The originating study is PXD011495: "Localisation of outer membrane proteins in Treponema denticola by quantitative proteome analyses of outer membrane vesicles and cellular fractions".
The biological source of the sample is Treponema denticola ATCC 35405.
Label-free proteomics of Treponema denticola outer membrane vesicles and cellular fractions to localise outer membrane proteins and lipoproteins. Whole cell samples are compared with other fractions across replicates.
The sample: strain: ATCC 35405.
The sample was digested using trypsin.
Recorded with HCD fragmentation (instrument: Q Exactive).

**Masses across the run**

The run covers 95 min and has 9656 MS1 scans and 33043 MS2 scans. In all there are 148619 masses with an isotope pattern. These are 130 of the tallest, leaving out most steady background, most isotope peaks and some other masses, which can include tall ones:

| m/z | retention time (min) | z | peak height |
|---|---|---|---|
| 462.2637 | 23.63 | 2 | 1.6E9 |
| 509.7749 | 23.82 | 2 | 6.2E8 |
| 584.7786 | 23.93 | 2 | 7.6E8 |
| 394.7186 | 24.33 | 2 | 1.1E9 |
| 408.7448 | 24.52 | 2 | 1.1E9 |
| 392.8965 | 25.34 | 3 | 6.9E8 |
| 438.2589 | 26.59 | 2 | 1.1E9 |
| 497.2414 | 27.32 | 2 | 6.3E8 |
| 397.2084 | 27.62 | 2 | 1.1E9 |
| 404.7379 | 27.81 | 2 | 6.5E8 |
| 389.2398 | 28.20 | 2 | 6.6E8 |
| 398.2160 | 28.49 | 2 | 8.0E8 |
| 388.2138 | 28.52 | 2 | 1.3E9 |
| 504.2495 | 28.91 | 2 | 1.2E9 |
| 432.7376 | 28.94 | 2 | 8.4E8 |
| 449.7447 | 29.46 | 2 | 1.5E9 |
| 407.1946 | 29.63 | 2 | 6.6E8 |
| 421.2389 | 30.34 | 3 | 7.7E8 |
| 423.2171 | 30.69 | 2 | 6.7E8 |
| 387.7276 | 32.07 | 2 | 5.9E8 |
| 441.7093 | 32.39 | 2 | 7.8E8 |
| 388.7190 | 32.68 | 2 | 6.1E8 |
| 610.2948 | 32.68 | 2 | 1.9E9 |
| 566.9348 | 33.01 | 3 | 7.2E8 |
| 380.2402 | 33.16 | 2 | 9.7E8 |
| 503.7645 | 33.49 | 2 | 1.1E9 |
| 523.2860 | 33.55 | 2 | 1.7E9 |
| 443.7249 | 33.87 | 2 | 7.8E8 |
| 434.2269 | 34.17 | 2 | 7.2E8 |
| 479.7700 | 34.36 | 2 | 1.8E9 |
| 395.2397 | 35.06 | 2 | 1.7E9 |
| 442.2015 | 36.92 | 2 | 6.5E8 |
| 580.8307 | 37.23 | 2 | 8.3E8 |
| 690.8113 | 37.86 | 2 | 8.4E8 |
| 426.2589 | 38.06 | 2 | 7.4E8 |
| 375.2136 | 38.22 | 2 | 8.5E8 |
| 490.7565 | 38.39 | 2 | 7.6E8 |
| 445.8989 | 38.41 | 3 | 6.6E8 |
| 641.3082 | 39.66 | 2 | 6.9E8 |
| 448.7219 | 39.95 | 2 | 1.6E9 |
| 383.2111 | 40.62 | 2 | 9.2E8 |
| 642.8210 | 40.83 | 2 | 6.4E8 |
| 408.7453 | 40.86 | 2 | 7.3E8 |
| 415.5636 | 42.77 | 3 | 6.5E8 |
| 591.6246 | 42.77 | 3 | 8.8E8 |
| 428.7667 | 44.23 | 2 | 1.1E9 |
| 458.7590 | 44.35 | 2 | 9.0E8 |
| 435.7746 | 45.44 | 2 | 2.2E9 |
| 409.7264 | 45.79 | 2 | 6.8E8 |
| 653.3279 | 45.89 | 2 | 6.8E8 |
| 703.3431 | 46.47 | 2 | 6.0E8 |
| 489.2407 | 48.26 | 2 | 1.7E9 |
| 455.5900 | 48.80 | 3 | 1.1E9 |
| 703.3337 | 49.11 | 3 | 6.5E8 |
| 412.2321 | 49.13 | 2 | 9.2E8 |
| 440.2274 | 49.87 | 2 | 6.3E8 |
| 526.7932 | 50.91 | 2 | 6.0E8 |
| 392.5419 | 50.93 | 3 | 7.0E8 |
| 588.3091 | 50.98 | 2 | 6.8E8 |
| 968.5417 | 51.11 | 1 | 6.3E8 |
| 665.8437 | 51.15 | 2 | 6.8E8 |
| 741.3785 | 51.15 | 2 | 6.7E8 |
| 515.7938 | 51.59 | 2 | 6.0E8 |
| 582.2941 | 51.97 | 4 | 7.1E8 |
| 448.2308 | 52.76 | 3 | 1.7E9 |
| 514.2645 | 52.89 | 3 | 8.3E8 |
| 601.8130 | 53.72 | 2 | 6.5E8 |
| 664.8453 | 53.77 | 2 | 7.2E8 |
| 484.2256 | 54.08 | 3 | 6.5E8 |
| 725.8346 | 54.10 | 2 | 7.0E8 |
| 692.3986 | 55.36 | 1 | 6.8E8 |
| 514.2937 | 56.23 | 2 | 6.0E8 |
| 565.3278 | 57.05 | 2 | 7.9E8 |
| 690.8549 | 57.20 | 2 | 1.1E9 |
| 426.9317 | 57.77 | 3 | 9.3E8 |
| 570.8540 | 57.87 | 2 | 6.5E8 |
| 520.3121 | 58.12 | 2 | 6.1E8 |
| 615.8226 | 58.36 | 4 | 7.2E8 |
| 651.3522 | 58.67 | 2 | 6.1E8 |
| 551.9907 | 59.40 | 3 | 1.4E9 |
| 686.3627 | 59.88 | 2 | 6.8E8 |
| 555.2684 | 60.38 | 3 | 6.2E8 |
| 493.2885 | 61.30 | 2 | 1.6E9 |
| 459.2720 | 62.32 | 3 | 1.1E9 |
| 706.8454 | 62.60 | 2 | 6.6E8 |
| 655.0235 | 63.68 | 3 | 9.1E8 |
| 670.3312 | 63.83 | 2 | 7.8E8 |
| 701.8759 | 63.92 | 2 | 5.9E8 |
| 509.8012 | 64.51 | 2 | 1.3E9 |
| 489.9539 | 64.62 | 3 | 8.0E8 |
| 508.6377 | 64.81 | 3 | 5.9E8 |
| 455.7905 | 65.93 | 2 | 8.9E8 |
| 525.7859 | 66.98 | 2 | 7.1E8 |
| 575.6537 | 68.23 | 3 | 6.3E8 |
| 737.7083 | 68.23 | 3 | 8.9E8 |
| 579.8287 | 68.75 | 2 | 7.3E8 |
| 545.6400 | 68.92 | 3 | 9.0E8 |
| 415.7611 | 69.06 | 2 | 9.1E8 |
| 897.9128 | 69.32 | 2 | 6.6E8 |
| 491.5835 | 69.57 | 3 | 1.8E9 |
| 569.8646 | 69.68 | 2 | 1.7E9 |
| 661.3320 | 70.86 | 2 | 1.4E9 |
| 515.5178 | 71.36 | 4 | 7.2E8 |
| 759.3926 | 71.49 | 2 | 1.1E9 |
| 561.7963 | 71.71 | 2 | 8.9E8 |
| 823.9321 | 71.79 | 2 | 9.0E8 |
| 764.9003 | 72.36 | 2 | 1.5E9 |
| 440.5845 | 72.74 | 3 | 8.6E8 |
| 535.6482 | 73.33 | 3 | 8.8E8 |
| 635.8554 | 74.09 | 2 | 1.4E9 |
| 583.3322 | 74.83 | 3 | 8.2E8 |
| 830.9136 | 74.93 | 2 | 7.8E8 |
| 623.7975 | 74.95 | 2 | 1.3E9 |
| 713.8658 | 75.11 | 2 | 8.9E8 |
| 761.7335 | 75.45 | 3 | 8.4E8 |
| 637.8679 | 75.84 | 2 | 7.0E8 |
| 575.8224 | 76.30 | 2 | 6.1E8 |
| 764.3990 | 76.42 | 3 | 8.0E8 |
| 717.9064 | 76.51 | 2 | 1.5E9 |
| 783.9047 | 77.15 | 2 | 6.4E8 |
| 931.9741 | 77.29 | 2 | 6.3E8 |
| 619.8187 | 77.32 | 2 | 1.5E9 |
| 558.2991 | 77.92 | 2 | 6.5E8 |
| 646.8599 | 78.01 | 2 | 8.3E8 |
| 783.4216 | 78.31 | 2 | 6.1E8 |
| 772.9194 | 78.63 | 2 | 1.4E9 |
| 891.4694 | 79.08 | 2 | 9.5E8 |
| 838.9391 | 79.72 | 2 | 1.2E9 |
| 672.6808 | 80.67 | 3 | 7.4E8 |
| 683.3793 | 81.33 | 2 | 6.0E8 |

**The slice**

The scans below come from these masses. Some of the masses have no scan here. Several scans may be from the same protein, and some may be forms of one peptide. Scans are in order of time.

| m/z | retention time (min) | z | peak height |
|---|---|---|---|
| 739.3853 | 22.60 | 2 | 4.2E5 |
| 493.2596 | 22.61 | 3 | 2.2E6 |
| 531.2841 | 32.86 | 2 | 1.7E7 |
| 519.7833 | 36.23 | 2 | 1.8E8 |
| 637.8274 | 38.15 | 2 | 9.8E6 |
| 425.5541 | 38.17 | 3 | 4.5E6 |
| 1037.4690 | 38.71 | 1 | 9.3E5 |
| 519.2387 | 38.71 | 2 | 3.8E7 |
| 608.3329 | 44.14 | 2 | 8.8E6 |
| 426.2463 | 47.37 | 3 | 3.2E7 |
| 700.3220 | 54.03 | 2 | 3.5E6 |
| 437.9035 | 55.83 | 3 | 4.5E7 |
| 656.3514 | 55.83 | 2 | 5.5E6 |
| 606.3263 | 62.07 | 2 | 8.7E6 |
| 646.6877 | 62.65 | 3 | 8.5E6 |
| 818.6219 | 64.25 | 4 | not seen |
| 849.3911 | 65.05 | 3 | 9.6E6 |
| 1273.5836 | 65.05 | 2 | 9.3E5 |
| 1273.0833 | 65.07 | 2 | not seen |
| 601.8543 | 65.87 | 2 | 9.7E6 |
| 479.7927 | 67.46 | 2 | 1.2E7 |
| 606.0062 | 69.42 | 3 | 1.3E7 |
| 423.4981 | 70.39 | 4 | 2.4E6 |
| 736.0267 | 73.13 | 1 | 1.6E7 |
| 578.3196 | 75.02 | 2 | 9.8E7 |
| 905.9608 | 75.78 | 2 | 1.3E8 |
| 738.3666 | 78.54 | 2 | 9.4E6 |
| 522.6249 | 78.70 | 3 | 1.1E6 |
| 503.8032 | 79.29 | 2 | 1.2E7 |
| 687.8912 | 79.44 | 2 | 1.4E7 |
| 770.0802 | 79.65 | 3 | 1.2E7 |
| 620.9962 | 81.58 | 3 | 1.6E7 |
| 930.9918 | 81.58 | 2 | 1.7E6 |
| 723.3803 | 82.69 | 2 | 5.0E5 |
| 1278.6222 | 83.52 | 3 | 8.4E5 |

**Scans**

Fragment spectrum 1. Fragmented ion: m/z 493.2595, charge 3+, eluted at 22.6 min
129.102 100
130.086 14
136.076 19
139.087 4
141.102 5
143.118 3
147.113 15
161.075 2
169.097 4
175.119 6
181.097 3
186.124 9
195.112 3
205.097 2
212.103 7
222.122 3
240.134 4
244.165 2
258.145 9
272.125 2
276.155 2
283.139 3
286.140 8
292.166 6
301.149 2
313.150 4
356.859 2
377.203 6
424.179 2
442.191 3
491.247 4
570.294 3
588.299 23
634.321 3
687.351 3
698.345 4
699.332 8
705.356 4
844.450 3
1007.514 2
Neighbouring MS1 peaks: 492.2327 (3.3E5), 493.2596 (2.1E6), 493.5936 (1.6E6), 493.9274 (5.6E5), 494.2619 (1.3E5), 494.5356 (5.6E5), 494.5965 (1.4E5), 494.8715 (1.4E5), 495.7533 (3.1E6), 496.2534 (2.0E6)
First choice: GKDGLYKQPNTEK - 99%
From: NAD-dependent protein deacetylase (cobB, Q73KE1)
Ion assignments: 129.10 y1-H2O; 130.09 y1-NH3; 136.08 Y immonium; 147.11 y1; 169.10 b2-NH3; 186.12 b2; 212.10 internal PN; 258.15 y2-H2O; 276.16 y2; 283.14 b3-H2O; 286.14 y5-NH3^2; 292.17 internal YK; 301.15 b3; 313.15 internal PNT; 377.20 y3; 442.19 internal PNTE; 491.25 y4; 570.29 y5-H2O; 588.30 y5; 634.32 b6; 698.35 y6-H2O; 699.33 y6-NH3; 844.45 y7; 1007.51 y8

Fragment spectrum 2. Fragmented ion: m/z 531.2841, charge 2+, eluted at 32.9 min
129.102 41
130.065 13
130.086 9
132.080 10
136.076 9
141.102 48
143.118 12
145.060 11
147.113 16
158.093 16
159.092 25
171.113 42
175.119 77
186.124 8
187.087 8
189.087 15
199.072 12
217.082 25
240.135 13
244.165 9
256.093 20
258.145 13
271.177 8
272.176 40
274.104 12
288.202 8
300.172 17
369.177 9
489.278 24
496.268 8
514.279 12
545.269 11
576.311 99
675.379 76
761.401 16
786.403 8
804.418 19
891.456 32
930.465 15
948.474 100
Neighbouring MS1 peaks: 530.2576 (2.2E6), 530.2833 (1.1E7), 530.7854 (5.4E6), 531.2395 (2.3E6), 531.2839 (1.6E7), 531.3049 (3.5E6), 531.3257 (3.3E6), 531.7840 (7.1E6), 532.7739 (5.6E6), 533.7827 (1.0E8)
First choice: IGSEVSSNIR - 99%
From: Uncharacterized protein (TDE_2784, Q73IZ3)
Ion assignments: 143.12 a2; 145.06 internal GS; 158.09 y1-NH3; 171.11 b2; 175.12 y1; 189.09 internal SE-CO; 199.07 internal SE-H2O; 217.08 internal SE; 240.14 b3-H2O; 256.09 internal GSE-H2O; 258.15 b3; 271.18 y2-NH3; 274.10 internal GSE; 288.20 y2; 369.18 b4-H2O; 489.28 y4; 576.31 y5; 675.38 y6; 804.42 y7; 891.46 y8; 930.47 y9-H2O; 948.47 y9

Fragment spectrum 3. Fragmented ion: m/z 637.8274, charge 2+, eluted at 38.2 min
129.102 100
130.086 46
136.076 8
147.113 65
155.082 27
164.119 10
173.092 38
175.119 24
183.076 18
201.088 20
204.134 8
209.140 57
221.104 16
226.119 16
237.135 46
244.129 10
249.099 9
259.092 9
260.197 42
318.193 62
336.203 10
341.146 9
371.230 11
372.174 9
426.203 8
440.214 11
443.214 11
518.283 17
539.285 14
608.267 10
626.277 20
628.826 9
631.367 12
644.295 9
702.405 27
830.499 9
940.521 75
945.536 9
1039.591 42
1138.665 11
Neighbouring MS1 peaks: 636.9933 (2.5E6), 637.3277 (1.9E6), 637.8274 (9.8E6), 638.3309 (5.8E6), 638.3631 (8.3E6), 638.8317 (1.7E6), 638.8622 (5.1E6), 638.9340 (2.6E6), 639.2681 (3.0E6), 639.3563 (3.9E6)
First choice: EAEDKAIEELK - 99%
From: TPR domain protein (TDE_2078, Q73KY9)
Ion assignments: 129.10 y1-H2O; 130.09 y1-NH3; 147.11 y1; 173.09 a2; 183.08 b2-H2O; 201.09 b2; 260.20 y2; 371.23 y3-H2O; 443.21 internal AIEE; 518.28 y4; 626.28 b6-H2O; 628.83 precursor-H2O^2; 631.37 y5; 644.30 b6; 702.41 y6; 830.50 y7; 945.54 y8

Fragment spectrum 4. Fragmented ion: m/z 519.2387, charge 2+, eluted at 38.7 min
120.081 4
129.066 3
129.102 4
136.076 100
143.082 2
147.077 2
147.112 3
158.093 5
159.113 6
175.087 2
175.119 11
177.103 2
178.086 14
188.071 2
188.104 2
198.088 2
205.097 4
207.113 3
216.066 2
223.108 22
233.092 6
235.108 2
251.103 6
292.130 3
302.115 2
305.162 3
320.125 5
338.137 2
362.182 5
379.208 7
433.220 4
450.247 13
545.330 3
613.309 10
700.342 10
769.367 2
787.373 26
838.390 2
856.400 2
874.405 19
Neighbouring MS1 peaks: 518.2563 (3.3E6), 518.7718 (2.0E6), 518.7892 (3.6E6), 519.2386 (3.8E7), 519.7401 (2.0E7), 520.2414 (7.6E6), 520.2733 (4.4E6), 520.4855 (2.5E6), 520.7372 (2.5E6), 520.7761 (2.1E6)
First choice: YSSSYAGFR - 99%
From: TPR domain protein (TDE_2078, Q73KY9)
Ion assignments: 120.08 F immonium; 129.07 internal AG; 136.08 Y immonium; 158.09 y1-NH3; 175.12 y1; 177.10 internal GF-CO; 205.10 internal GF; 207.11 internal YA-CO; 223.11 a2; 233.09 b2-H2O; 235.11 internal YA; 251.10 b2; 292.13 internal YAG; 305.16 y2-NH3; 320.13 b3-H2O; 338.14 b3; 362.18 y3-NH3; 379.21 y3; 433.22 y4-NH3; 450.25 y4; 613.31 y5; 700.34 y6; 769.37 y7-H2O; 787.37 y7; 856.40 y8-H2O; 874.41 y8

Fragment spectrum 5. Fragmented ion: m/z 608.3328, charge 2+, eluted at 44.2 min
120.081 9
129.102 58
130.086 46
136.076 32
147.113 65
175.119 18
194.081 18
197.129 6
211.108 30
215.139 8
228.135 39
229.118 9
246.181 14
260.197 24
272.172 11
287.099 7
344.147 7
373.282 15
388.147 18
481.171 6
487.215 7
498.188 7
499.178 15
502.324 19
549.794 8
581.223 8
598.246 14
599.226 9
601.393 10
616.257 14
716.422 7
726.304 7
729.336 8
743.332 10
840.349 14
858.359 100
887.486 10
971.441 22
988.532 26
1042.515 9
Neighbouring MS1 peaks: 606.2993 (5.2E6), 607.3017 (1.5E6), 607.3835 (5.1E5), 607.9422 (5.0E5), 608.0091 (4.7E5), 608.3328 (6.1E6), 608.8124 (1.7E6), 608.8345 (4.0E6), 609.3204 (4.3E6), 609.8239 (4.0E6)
First choice: VQTGNDVEIIK - 99%
From: Uncharacterized protein (TDE_1471, Q73MN7)
Ion assignments: 129.10 y1-H2O; 130.09 y1-NH3; 147.11 y1; 211.11 b2-NH3; 228.14 b2; 229.12 internal VE; 260.20 y2; 287.10 internal GND; 344.15 internal DVE; 373.28 y3; 388.15 internal TGND; 502.32 y4; 549.79 y10-H2O^2; 598.25 b6-NH3; 601.39 y5; 716.42 y6; 887.49 y8; 988.53 y9

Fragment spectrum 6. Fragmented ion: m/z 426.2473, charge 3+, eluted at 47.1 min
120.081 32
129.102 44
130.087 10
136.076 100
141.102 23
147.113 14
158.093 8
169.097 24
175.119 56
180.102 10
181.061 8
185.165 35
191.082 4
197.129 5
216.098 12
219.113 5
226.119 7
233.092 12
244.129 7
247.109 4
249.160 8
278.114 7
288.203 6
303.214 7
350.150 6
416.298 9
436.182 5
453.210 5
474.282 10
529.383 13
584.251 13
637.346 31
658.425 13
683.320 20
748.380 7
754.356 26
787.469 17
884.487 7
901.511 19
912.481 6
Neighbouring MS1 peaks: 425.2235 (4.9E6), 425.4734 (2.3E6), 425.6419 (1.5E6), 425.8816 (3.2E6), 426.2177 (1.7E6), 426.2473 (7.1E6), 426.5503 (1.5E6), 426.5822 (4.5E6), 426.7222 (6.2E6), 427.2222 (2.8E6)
First choice: VIYNEELLKR - 99%
From: Uncharacterized protein (TDE_2784, Q73IZ3)
Ion assignments: 136.08 Y immonium; 158.09 y1-NH3; 175.12 y1; 185.17 a2; 278.11 internal YN; 303.21 y2; 416.30 y3; 529.38 y4; 658.43 y5; 787.47 y6; 884.49 y7-NH3; 901.51 y7

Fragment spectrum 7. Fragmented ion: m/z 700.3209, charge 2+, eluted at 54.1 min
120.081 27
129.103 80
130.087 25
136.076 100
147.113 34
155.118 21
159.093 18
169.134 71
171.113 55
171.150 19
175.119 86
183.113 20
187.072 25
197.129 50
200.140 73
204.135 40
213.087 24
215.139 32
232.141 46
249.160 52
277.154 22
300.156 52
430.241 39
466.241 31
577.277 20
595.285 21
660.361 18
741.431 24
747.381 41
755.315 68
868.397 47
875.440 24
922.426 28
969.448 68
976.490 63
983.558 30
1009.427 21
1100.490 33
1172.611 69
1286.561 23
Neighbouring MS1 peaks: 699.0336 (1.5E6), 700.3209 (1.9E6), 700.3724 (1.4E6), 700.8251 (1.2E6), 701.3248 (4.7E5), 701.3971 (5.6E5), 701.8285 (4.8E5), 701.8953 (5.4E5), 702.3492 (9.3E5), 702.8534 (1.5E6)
First choice: LGEMTLC(+57.02)EYQR - 99%
From: Uncharacterized protein (TDE_1471, Q73MN7)
Ion assignments: 136.08 Y immonium; 171.11 b2; 175.12 y1; 300.16 b3; 466.24 y3; 577.28 y4-H2O; 595.29 y4; 755.32 y5; 868.40 y6; 969.45 y7; 1100.49 y8; 1286.56 y10

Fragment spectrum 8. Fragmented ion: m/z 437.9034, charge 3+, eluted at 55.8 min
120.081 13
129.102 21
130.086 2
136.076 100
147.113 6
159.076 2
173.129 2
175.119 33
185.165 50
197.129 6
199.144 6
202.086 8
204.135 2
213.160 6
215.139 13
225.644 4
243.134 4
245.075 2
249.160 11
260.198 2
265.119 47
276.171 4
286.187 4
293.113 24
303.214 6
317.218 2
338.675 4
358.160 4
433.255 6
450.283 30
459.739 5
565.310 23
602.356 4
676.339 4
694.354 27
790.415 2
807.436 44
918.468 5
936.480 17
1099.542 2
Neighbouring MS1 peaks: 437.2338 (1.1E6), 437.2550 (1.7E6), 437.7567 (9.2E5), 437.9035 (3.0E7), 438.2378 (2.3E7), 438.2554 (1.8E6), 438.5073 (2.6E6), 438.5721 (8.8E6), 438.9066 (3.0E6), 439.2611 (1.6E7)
First choice: VIYELEDFKR - 99%
From: TPR domain protein (TDE_2078, Q73KY9)
Ion assignments: 120.08 F immonium; 136.08 Y immonium; 175.12 y1; 185.17 a2; 213.16 b2; 215.14 internal EL-CO; 225.64 y3^2; 243.13 internal EL; 245.08 internal ED; 265.12 internal YE-CO; 276.17 internal FK; 286.19 y2-NH3; 293.11 internal YE; 303.21 y2; 338.68 y5-H2O^2; 358.16 internal LED; 433.26 y3-NH3; 450.28 y3; 459.74 y7-H2O^2; 565.31 y4; 676.34 y5-H2O; 694.35 y5; 790.42 y6-NH3; 807.44 y6; 918.47 y7-H2O; 936.48 y7; 1099.54 y8

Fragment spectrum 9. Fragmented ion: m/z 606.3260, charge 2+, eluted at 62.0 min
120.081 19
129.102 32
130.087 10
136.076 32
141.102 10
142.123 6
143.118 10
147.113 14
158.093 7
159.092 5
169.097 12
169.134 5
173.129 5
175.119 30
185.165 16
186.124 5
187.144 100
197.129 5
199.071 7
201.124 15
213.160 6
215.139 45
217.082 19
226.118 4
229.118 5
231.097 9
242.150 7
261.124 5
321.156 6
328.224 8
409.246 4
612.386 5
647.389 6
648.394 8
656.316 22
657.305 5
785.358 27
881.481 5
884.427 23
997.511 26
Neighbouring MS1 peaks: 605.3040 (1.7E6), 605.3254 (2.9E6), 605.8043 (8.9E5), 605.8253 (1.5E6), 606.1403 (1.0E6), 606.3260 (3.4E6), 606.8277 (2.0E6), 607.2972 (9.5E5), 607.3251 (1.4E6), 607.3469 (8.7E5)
First choice: TILVEGNFYR - 99%
From: Uncharacterized protein (TDE_2784, Q73IZ3)
Ion assignments: 120.08 F immonium; 136.08 Y immonium; 158.09 y1-NH3; 175.12 y1; 185.17 internal LV-CO; 187.14 a2; 197.13 b2-H2O; 201.12 internal VE-CO; 213.16 internal LV; 215.14 b2; 229.12 internal VE; 321.16 y2-NH3; 328.22 b3; 656.32 y5; 785.36 y6; 884.43 y7; 997.51 y8

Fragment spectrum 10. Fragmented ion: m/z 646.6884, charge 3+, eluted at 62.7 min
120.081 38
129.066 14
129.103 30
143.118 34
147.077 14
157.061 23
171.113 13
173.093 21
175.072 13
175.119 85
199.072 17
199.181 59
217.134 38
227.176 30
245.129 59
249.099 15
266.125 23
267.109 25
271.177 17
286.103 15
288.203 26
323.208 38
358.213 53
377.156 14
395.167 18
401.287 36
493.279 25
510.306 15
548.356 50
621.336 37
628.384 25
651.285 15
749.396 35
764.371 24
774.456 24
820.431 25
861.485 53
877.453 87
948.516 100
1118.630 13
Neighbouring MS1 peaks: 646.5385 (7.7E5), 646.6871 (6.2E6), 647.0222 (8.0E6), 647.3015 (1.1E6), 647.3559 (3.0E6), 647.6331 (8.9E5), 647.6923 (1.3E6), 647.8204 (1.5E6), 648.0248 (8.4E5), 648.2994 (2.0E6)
First choice: IIEHQQAGISSEPFLIR - 99%
From: Uncharacterized protein (TDE_2784, Q73IZ3)
Ion assignments: 120.08 F immonium; 129.07 internal AG; 143.12 internal GI-CO; 147.08 internal SS-CO; 157.06 internal SS-H2O; 171.11 internal GI; 175.07 internal SS; 175.12 y1; 199.18 a2; 217.13 internal PF-CO; 227.18 b2; 245.13 internal PF; 249.10 internal EH-H2O; 266.13 internal HQ; 267.11 internal EH; 271.18 y2-NH3; 288.20 y2; 323.21 y5^2; 358.21 internal PFL; 377.16 internal EHQ-H2O; 395.17 internal EHQ; 401.29 y3; 493.28 b4; 548.36 y4; 621.34 b5; 628.38 y5-NH3; 749.40 b6; 774.46 y6; 820.43 b7; 861.49 y7; 877.45 b8; 948.52 y8; 1118.63 y10

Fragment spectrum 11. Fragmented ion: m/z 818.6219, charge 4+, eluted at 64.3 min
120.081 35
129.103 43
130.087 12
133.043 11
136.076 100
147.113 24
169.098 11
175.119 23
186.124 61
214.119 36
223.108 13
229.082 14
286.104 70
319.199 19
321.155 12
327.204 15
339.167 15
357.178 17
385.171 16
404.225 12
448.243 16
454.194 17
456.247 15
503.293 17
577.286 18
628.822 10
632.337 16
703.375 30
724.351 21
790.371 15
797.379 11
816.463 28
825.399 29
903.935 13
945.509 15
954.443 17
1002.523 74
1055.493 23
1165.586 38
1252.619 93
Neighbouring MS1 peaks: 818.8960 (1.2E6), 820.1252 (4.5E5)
First choice: NVIEVHGSPSVHYC(+57.02)INC(+57.02)SYTETFEETAK - 99%
From: NAD-dependent protein deacetylase (cobB, Q73KE1)
Ion assignments: 120.08 F immonium; 129.10 y1-H2O; 130.09 y1-NH3; 133.04 C(cam) immonium; 136.08 Y immonium; 147.11 y1; 186.12 a2; 214.12 b2; 319.20 y3; 327.20 b3; 448.24 y4; 456.25 b4; 577.29 y5; 628.82 b12^2; 724.35 y6; 790.37 b14^2; 825.40 y7; 903.94 b16^2; 954.44 y8; 1055.49 y9

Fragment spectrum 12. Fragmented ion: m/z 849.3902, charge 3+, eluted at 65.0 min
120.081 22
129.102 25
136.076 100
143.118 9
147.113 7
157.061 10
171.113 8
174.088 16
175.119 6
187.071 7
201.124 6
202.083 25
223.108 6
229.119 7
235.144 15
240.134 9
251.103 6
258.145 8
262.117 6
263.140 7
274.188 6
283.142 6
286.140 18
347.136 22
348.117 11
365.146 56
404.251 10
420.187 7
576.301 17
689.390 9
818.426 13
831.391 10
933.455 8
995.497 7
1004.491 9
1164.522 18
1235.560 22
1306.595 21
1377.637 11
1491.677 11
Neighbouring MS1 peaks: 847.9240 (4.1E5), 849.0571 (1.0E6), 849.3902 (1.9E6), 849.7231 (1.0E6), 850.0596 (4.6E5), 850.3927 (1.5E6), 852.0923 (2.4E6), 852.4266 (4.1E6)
First choice: NSYVEGVASFNAAAC(+57.02)ADELGDKEK isolated at M+1 - 99%
From: TPR domain protein (TDE_2078, Q73KY9)
Ion assignments: 120.08 F immonium; 129.10 y1-H2O; 136.08 Y immonium; 143.12 internal VA-CO; 147.11 y1; 171.11 internal VA; 174.09 a2; 187.07 internal EG; 201.12 internal VE-CO; 202.08 b2; 223.11 internal SY-CO; 229.12 internal VE; 235.14 internal YV-CO; 251.10 internal SY; 258.15 y2-H2O; 262.12 internal FN; 263.14 internal YV; 286.14 internal VEG; 347.14 b3-H2O; 348.12 b3-NH3; 365.15 b3; 404.25 y3; 420.19 internal ASFN; 576.30 y5; 689.39 y6; 818.43 y7; 933.46 y8; 1004.49 y9; 1164.52 y10; 1235.56 y11; 1306.60 y12; 1377.64 y13; 1491.68 y14

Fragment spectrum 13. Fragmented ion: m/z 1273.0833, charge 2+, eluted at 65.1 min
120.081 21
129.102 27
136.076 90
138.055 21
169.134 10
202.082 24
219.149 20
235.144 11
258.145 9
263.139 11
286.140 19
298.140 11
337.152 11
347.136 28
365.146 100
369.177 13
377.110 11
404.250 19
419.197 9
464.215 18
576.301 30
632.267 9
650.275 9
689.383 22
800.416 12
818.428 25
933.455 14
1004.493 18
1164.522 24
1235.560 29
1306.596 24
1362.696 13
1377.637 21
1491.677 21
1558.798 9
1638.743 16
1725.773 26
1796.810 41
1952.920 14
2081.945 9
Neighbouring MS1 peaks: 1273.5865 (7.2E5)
First choice: NSYVEGVASFNAAAC(+57.02)ADELGDKEK - 99%
From: TPR domain protein (TDE_2078, Q73KY9)
Ion assignments: 120.08 F immonium; 129.10 y1-H2O; 136.08 Y immonium; 202.08 b2; 235.14 internal YV-CO; 258.15 y2-H2O; 263.14 internal YV; 286.14 internal VEG; 337.15 a3; 347.14 b3-H2O; 365.15 b3; 404.25 y3; 464.22 b4; 576.30 y5; 632.27 b6-H2O; 650.28 b6; 689.38 y6; 800.42 y7-H2O; 818.43 y7; 933.46 y8; 1004.49 y9; 1164.52 y10; 1235.56 y11; 1306.60 y12; 1377.64 y13; 1491.68 y14; 1638.74 y15; 1725.77 y16; 1796.81 y17; 1952.92 y19; 2081.95 y20

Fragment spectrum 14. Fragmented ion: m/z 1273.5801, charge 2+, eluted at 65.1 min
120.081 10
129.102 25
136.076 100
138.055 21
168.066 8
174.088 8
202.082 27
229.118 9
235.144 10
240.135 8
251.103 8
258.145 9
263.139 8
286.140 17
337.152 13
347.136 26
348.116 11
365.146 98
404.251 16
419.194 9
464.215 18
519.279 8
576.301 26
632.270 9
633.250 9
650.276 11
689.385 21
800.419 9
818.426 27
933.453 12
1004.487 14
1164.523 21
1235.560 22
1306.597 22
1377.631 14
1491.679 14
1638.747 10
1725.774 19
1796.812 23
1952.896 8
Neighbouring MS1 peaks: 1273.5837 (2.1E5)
First choice: NSYVEGVASFNAAAC(+57.02)ADELGDKEK isolated at M+1 - 99%
From: TPR domain protein (TDE_2078, Q73KY9)
Ion assignments: 120.08 F immonium; 129.10 y1-H2O; 136.08 Y immonium; 174.09 a2; 202.08 b2; 229.12 internal VE; 235.14 internal YV-CO; 251.10 internal SY; 258.15 y2-H2O; 263.14 internal YV; 286.14 internal VEG; 337.15 a3; 347.14 b3-H2O; 348.12 b3-NH3; 365.15 b3; 404.25 y3; 464.22 b4; 519.28 y4; 576.30 y5; 632.27 b6-H2O; 633.25 b6-NH3; 650.28 b6; 689.39 y6; 800.42 y7-H2O; 818.43 y7; 933.45 y8; 1004.49 y9; 1164.52 y10; 1235.56 y11; 1306.60 y12; 1377.63 y13; 1491.68 y14; 1638.75 y15; 1725.77 y16; 1796.81 y17; 1952.90 y19

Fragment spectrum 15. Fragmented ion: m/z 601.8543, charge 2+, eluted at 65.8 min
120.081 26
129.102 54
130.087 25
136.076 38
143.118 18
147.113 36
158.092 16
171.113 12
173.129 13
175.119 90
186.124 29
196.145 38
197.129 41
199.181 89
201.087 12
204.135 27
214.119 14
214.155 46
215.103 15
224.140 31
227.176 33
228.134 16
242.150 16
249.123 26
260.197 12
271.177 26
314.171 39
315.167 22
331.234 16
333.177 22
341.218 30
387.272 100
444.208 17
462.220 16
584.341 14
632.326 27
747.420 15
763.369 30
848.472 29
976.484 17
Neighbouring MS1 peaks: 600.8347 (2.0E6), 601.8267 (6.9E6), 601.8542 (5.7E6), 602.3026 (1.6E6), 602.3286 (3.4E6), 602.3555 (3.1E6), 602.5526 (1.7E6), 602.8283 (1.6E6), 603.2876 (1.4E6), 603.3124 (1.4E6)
First choice: QLITSSIEALK - 99%
From: Uncharacterized protein (TDE_2784, Q73IZ3)
Ion assignments: 129.10 y1-H2O; 130.09 y1-NH3; 147.11 y1; 214.16 a2; 224.14 b2-H2O; 242.15 b2; 260.20 y2; 331.23 y3; 747.42 y7; 848.47 y8

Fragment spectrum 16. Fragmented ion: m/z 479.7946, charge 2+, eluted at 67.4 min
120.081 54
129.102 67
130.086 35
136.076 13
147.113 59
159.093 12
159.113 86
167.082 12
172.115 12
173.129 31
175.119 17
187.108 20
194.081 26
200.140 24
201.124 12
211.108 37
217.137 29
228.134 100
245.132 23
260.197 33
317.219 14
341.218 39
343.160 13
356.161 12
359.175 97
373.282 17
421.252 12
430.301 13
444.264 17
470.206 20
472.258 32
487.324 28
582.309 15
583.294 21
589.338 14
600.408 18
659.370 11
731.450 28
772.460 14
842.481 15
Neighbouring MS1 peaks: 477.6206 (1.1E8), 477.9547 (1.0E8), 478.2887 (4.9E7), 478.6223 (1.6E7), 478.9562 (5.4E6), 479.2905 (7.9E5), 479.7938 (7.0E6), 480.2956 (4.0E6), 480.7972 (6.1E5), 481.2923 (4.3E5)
First choice: VQMINLLK - 90%
From: Uncharacterized protein (TDE_2784, Q73IZ3)
Ion assignments: 129.10 y1-H2O; 130.09 y1-NH3; 147.11 y1; 200.14 a2; 211.11 b2-NH3; 217.14 internal MI-CO; 228.13 b2; 245.13 internal MI; 260.20 y2; 341.22 internal INL; 359.18 b3; 373.28 y3; 444.26 a4; 472.26 b4; 487.32 y4; 600.41 y5; 731.45 y6; 842.48 y7-NH3
Likely also present: SVLNDLGIK, 2+, precursor 479.78. Ions: 187.11 b2; 317.22 y3; 430.30 y4; 659.37 y6; 772.46 y7

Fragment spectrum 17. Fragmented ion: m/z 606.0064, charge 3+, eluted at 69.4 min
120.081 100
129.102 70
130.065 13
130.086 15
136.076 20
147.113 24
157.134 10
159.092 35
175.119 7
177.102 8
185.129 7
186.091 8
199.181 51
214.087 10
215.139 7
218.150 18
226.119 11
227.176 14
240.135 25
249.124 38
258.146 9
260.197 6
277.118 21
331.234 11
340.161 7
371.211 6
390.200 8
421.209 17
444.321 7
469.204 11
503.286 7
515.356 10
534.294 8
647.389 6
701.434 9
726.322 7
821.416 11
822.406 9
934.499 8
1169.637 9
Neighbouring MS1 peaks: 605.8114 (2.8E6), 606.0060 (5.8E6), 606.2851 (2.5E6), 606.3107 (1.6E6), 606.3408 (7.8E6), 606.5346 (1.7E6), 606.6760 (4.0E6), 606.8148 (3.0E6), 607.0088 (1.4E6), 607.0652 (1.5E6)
First choice: LLEKYPQNEWALLAK - 99%
From: TPR domain protein (TDE_2078, Q73KY9)
Ion assignments: 129.10 y1-H2O; 130.09 y1-NH3; 136.08 Y immonium; 147.11 y1; 159.09 W immonium; 199.18 a2; 218.15 y2; 227.18 b2; 331.23 y3; 340.16 internal PQN; 371.21 internal WAL; 421.21 internal EKY; 444.32 y4; 469.20 internal PQNE; 515.36 y5; 534.29 internal LEKY; 701.43 y6; 726.32 internal PQNEWA; 1169.64 y10

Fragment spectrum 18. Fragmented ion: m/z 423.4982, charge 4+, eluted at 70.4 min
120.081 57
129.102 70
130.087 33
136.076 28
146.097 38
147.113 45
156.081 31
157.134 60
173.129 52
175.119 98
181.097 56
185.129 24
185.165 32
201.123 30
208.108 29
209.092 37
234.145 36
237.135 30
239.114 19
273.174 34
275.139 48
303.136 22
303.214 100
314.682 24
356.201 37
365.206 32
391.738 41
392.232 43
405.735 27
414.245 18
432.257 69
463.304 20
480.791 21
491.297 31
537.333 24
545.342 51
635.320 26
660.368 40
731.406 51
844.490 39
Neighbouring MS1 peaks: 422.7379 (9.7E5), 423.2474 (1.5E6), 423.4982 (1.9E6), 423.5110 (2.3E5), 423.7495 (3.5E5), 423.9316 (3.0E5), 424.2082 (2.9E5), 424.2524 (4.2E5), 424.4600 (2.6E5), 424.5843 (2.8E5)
First choice: QPAIVHTVLADLEKR isolated at M+1 - 99%
From: NAD-dependent protein deacetylase (cobB, Q73KE1)
Ion assignments: 157.13 internal AI-CO; 173.13 internal TV-CO; 175.12 y1; 185.13 internal AI; 201.12 internal TV; 208.11 b2-H2O; 209.09 b2-NH3; 237.14 internal VH; 239.11 internal HT; 273.17 y4^2; 303.21 y2; 314.68 b6-H2O^2; 365.21 b7-H2O^2; 392.23 b4-H2O; 414.25 y3-H2O; 432.26 y3; 491.30 b5-H2O; 545.34 y4; 660.37 y5; 731.41 y6; 844.49 y7

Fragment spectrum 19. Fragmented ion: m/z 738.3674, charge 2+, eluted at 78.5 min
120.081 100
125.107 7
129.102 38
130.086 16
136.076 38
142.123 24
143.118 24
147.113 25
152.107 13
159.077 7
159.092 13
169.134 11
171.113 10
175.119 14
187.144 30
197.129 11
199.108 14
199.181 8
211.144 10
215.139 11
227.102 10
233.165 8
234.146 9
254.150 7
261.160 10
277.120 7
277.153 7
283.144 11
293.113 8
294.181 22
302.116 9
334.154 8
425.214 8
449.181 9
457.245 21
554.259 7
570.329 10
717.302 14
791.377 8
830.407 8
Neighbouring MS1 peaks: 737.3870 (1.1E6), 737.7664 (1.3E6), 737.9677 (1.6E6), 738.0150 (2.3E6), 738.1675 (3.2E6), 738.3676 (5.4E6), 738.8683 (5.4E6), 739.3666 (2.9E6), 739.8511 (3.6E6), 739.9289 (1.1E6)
First choice: LTGGEDWFIYFK - 85%; else something unlisted - 15%
From: Uncharacterized protein (TDE_2784, Q73IZ3)
Ion assignments: 120.08 F immonium; 129.10 y1-H2O; 130.09 y1-NH3; 136.08 Y immonium; 147.11 y1; 159.08 internal TG; 159.09 W immonium; 187.14 a2; 197.13 b2-H2O; 215.14 b2; 233.17 internal FI-CO; 254.15 b3-H2O; 261.16 internal FI; 277.15 y2-NH3; 294.18 y2; 302.12 internal DW; 334.15 internal WF; 449.18 internal DWF; 457.25 y3; 570.33 y4

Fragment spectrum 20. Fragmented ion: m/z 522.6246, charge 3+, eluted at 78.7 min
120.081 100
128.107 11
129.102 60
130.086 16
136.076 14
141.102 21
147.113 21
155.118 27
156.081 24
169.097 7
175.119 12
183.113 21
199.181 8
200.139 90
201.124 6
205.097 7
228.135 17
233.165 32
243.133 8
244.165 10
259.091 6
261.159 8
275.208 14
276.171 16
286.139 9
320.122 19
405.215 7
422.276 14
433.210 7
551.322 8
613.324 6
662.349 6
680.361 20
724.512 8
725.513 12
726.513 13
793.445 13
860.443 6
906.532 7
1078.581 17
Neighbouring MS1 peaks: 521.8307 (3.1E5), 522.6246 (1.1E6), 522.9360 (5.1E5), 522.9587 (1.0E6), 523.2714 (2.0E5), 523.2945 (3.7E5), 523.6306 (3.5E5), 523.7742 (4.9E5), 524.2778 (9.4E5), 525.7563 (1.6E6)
First choice: NILFGDLLEEFKK - 99%
From: Uncharacterized protein (TDE_1630, Q73M79)
Ion assignments: 120.08 F immonium; 129.10 y1-H2O; 130.09 y1-NH3; 147.11 y1; 200.14 a2; 205.10 internal FG; 228.14 b2; 233.17 internal LF-CO; 243.13 internal LE; 259.09 internal EE; 261.16 internal LF; 275.21 y2; 276.17 internal FK; 286.14 internal GDL; 320.12 internal FGD; 405.22 internal EFK; 422.28 y3; 433.21 internal LFGD; 551.32 y4; 613.32 y10^2; 662.35 y5-H2O; 680.36 y5; 793.45 y6; 906.53 y7; 1078.58 y9

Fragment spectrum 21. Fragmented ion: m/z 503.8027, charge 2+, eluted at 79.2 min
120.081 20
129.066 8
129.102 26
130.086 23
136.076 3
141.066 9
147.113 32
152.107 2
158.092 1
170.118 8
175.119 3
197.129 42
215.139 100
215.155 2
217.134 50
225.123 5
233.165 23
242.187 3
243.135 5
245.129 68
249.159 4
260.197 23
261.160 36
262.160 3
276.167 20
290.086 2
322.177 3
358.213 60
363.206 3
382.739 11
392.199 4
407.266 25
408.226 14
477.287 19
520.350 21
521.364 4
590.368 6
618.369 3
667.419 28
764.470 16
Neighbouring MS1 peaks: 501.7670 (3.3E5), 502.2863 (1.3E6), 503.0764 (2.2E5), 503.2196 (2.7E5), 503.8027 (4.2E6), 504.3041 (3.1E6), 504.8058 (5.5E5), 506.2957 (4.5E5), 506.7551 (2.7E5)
First choice: ELPFLFLK - 98%
From: Uncharacterized protein (TDE_2784, Q73IZ3)
Ion assignments: 120.08 F immonium; 129.10 y1-H2O; 130.09 y1-NH3; 147.11 y1; 215.14 a2; 217.13 internal PF-CO; 225.12 b2-H2O; 233.17 internal FL-CO; 242.19 y2-H2O; 243.14 b2; 245.13 internal PF; 260.20 y2; 261.16 internal FL; 322.18 b3-H2O; 358.21 internal LPF; 382.74 y6^2; 407.27 y3; 408.23 internal FLF; 520.35 y4; 618.37 internal PFLFL; 667.42 y5; 764.47 y6

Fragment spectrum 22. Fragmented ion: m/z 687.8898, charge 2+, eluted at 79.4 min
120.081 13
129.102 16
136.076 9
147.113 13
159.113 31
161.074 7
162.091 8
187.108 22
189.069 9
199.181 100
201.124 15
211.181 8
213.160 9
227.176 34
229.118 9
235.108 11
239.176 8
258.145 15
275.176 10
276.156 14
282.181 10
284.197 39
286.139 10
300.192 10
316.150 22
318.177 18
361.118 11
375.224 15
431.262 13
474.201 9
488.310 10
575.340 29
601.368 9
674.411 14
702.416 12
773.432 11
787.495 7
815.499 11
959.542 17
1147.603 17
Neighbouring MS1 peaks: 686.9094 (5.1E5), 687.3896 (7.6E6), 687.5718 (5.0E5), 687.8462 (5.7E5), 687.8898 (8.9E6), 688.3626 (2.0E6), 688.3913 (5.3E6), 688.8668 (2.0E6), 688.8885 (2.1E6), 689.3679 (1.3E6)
First choice: SVEMILTGILGGGK - 99%
From: Uncharacterized protein (TDE_2784, Q73IZ3)
Ion assignments: 129.10 y1-H2O; 147.11 y1; 159.11 a2; 187.11 b2; 316.15 b3; 318.18 y4; 431.26 y5; 601.37 y7; 702.42 y8; 815.50 y9
Likely also present: ILGMGDIVSLVEK, 2+, precursor 687.39. Ions: 227.18 b2; 276.16 y2; 284.20 b3; 375.22 y3; 488.31 y4; 575.34 y5; 674.41 y6; 787.50 y7; 959.54 y9; 1147.60 y11

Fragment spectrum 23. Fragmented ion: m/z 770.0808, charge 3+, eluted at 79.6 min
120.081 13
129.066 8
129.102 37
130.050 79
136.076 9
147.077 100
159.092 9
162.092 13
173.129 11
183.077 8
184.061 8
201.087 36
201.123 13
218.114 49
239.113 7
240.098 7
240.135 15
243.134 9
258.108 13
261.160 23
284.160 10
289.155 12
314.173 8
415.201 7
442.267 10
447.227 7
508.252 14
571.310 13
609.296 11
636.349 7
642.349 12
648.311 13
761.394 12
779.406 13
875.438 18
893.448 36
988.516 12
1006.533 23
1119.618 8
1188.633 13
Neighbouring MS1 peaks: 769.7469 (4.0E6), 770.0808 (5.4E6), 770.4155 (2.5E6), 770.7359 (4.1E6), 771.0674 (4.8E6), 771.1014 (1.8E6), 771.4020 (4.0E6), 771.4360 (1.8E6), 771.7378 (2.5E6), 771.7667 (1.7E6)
First choice: EQIHTGINLLSLAEKLEAEAQ isolated at M+1 - 90%
From: Uncharacterized protein (TDE_2784, Q73IZ3)
Ion assignments: 129.07 y1-H2O; 130.05 y1-NH3; 147.08 y1; 173.13 internal LS-CO; 201.09 y2-NH3; 201.12 internal LS; 218.11 y2; 239.11 internal HT; 240.10 b2-H2O; 243.13 internal LE; 258.11 b2; 314.17 internal LAE; 442.27 internal LAEK; 447.23 b8^2; 508.25 b4; 609.30 b5; 642.35 y12-H2O^2; 648.31 b6-H2O; 761.39 b7-H2O; 779.41 b7; 875.44 b8-H2O; 893.45 b8; 988.52 b9-H2O; 1006.53 b9; 1119.62 b10

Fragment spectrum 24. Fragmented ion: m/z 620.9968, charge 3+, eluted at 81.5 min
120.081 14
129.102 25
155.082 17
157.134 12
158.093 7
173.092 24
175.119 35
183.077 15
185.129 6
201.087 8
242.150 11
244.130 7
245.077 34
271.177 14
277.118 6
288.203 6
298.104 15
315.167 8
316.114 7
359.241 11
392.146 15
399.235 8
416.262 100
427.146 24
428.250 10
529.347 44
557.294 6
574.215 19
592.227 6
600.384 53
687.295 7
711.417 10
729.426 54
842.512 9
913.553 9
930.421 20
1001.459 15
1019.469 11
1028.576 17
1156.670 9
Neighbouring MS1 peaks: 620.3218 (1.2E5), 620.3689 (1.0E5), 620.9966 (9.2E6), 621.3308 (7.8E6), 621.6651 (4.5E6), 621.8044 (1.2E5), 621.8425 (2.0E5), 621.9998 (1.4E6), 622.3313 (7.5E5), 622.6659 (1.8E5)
First choice: EADEFIKDAIEALGAIR - 99%
From: Uncharacterized protein (TDE_2784, Q73IZ3)
Ion assignments: 120.08 F immonium; 157.13 internal AI-CO; 158.09 y1-NH3; 173.09 a2; 175.12 y1; 183.08 b2-H2O; 185.13 internal AI; 201.09 b2; 242.15 internal ALG; 244.13 internal KD; 245.08 internal DE; 271.18 y2-NH3; 277.12 internal EF; 288.20 y2; 298.10 b3-H2O; 315.17 internal KDA; 316.11 b3; 359.24 y3; 392.15 internal DEF; 399.24 y4-NH3; 416.26 y4; 427.15 b4-H2O; 428.25 internal IKDA; 529.35 y5; 574.22 b5-H2O; 592.23 b5; 600.38 y6; 687.30 b6-H2O; 711.42 y7-H2O; 729.43 y7; 842.51 y8; 913.55 y9; 930.42 b8-H2O; 1001.46 b9-H2O; 1019.47 b9; 1028.58 y10; 1156.67 y11

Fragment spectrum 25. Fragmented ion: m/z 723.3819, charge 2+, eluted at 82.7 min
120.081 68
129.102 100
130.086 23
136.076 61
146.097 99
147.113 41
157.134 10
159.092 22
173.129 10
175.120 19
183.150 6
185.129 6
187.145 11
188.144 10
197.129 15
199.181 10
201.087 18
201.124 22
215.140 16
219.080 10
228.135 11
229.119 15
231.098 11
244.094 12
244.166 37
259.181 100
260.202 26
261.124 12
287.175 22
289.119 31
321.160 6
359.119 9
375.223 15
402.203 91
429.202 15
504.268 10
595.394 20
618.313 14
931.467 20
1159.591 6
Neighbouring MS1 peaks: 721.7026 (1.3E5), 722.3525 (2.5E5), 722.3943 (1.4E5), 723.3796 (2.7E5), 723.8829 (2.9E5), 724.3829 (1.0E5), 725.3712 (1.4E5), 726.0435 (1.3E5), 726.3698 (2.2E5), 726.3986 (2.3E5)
First choice: (+26.02)-LFDIAEINEDLK - 85%; else something unlisted - 15%
From: Uncharacterized protein (TDE_1471, Q73MN7)
Ion assignments: 120.08 F immonium; 129.10 y1-H2O; 130.09 y1-NH3; 147.11 y1; 157.13 internal IA-CO; 185.13 internal IA; 201.09 internal AE; 201.12 internal DI-CO; 228.14 internal IN; 229.12 internal DI; 244.09 internal NE; 259.18 a2; 260.20 y2; 287.18 b2; 359.12 internal NED; 375.22 y3; 402.20 b3; 429.20 internal DIAE; 504.27 y4; 618.31 y5; 931.47 y8; 1159.59 y10

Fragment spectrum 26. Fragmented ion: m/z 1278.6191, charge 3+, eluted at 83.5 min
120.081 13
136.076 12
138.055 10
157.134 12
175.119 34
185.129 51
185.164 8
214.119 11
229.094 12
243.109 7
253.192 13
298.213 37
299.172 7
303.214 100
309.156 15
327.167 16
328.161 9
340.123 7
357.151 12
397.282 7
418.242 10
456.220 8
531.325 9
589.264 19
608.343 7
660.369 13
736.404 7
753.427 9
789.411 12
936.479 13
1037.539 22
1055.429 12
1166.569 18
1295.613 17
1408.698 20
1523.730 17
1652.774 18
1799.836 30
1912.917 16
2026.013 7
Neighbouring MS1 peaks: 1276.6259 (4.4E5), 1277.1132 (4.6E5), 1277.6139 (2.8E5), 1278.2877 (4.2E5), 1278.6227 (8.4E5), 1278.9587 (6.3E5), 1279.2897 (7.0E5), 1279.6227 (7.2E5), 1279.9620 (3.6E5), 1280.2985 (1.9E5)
First choice: IAIVNNQPTQFDSYTDLLFEDLEETFEEIDKR isolated at M+1 - 90%; else IAIVNNQPTQ(+0.98)FDSYTDLLFEDLEETFEEIDKR - 10%
From: NAD-dependent protein deacetylase (cobB, Q73KE1)
Ion assignments for the leading candidate: 120.08 F immonium; 136.08 Y immonium; 157.13 a2; 175.12 y1; 185.13 b2; 214.12 internal VN; 229.09 internal NN; 243.11 internal NQ; 298.21 b3; 303.21 y2; 309.16 internal QPT-H2O; 327.17 internal QPT; 328.16 internal VNN; 357.15 internal NNQ; 397.28 b4; 418.24 y3; 456.22 internal VNNQ; 531.33 y4; 589.26 internal PTQFD; 608.34 b6-NH3; 660.37 y5; 736.40 b7-NH3; 753.43 b7; 789.41 y6; 936.48 y7; 1166.57 y9; 1295.61 y10; 1408.70 y11; 1523.73 y12; 1652.77 y13; 1799.84 y14; 1912.92 y15; 2026.01 y16

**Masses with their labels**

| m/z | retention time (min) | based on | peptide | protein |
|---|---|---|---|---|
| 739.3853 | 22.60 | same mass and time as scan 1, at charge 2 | GKDGLYKQPNTEK | cobB |
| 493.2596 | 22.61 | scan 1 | GKDGLYKQPNTEK | cobB |
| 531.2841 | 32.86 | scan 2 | IGSEVSSNIR | Uncharacterized protein (Q73IZ3) |
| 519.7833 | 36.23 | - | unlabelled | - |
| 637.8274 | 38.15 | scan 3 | EAEDKAIEELK | TPR domain protein (Q73KY9) |
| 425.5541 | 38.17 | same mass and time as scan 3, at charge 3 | EAEDKAIEELK | TPR domain protein (Q73KY9) |
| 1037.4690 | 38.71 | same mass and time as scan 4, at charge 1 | YSSSYAGFR | TPR domain protein (Q73KY9) |
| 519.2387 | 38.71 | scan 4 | YSSSYAGFR | TPR domain protein (Q73KY9) |
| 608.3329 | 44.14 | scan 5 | VQTGNDVEIIK | Uncharacterized protein (Q73MN7) |
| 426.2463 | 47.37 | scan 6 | VIYNEELLKR | Uncharacterized protein (Q73IZ3) |
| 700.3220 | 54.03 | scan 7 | LGEMTLC(+57.02)EYQR | Uncharacterized protein (Q73MN7) |
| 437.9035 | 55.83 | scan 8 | VIYELEDFKR | TPR domain protein (Q73KY9) |
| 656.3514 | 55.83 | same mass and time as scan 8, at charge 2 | VIYELEDFKR | TPR domain protein (Q73KY9) |
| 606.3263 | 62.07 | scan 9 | TILVEGNFYR | Uncharacterized protein (Q73IZ3) |
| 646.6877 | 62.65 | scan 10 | IIEHQQAGISSEPFLIR | Uncharacterized protein (Q73IZ3) |
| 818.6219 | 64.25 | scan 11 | NVIEVHGSPSVHYC(+57.02)INC(+57.02)SYTETFEETAK | cobB |
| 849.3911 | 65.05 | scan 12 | NSYVEGVASFNAAAC(+57.02)ADELGDKEK isolated at M+1 | TPR domain protein (Q73KY9) |
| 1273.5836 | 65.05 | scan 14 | NSYVEGVASFNAAAC(+57.02)ADELGDKEK isolated at M+1 | TPR domain protein (Q73KY9) |
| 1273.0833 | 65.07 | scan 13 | NSYVEGVASFNAAAC(+57.02)ADELGDKEK | TPR domain protein (Q73KY9) |
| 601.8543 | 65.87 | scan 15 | QLITSSIEALK | Uncharacterized protein (Q73IZ3) |
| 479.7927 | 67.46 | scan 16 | VQMINLLK | Uncharacterized protein (Q73IZ3) |
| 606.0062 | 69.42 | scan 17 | LLEKYPQNEWALLAK | TPR domain protein (Q73KY9) |
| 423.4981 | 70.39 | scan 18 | QPAIVHTVLADLEKR isolated at M+1 | cobB |
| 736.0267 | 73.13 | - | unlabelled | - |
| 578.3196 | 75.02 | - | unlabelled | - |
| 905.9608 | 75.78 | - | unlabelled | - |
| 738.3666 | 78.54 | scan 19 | LTGGEDWFIYFK | Uncharacterized protein (Q73IZ3) |
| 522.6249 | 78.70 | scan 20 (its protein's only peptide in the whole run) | NILFGDLLEEFKK | Uncharacterized protein (Q73M79) (rests on one peptide) |
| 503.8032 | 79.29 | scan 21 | ELPFLFLK | Uncharacterized protein (Q73IZ3) |
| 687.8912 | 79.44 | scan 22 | SVEMILTGILGGGK | Uncharacterized protein (Q73IZ3) |
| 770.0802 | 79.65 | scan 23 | EQIHTGINLLSLAEKLEAEAQ isolated at M+1 | Uncharacterized protein (Q73IZ3) |
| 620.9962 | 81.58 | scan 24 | EADEFIKDAIEALGAIR | Uncharacterized protein (Q73IZ3) |
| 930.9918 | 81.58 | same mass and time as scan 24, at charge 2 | EADEFIKDAIEALGAIR | Uncharacterized protein (Q73IZ3) |
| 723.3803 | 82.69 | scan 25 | (+26.02)-LFDIAEINEDLK | Uncharacterized protein (Q73MN7) |
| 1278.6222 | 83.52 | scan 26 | IAIVNNQPTQFDSYTDLLFEDLEETFEEIDKR isolated at M+1 | cobB |

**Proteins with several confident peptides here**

- Scans 1, 11, 18 and 26: 4 peptides of NAD-dependent protein deacetylase (cobB, Q73KE1). These scans cover residues 40-52, 81-95, 117-144 and 216-247 of its 251 residues.
- Scans 2, 6, 9, 10, 15, 16, 19, 21, 22, 23 and 24: 11 peptides of Uncharacterized protein (TDE_2784, Q73IZ3). These scans cover residues 50-66, 82-91, 170-179, 285-301, 327-338, 363-370, 394-401, 418-427, 495-519 and 549-569 of its 569 residues.
- Scans 3, 4, 8, 12, 13, 14 and 17: 5 peptides of TPR domain protein (TDE_2078, Q73KY9). These scans cover residues 59-68, 94-104, 110-118, 149-172 and 216-230 of its 242 residues.
- Scans 5, 7 and 25: 3 peptides of Uncharacterized protein (TDE_1471, Q73MN7). These scans cover residues 102-112 and 130-152 of its 200 residues.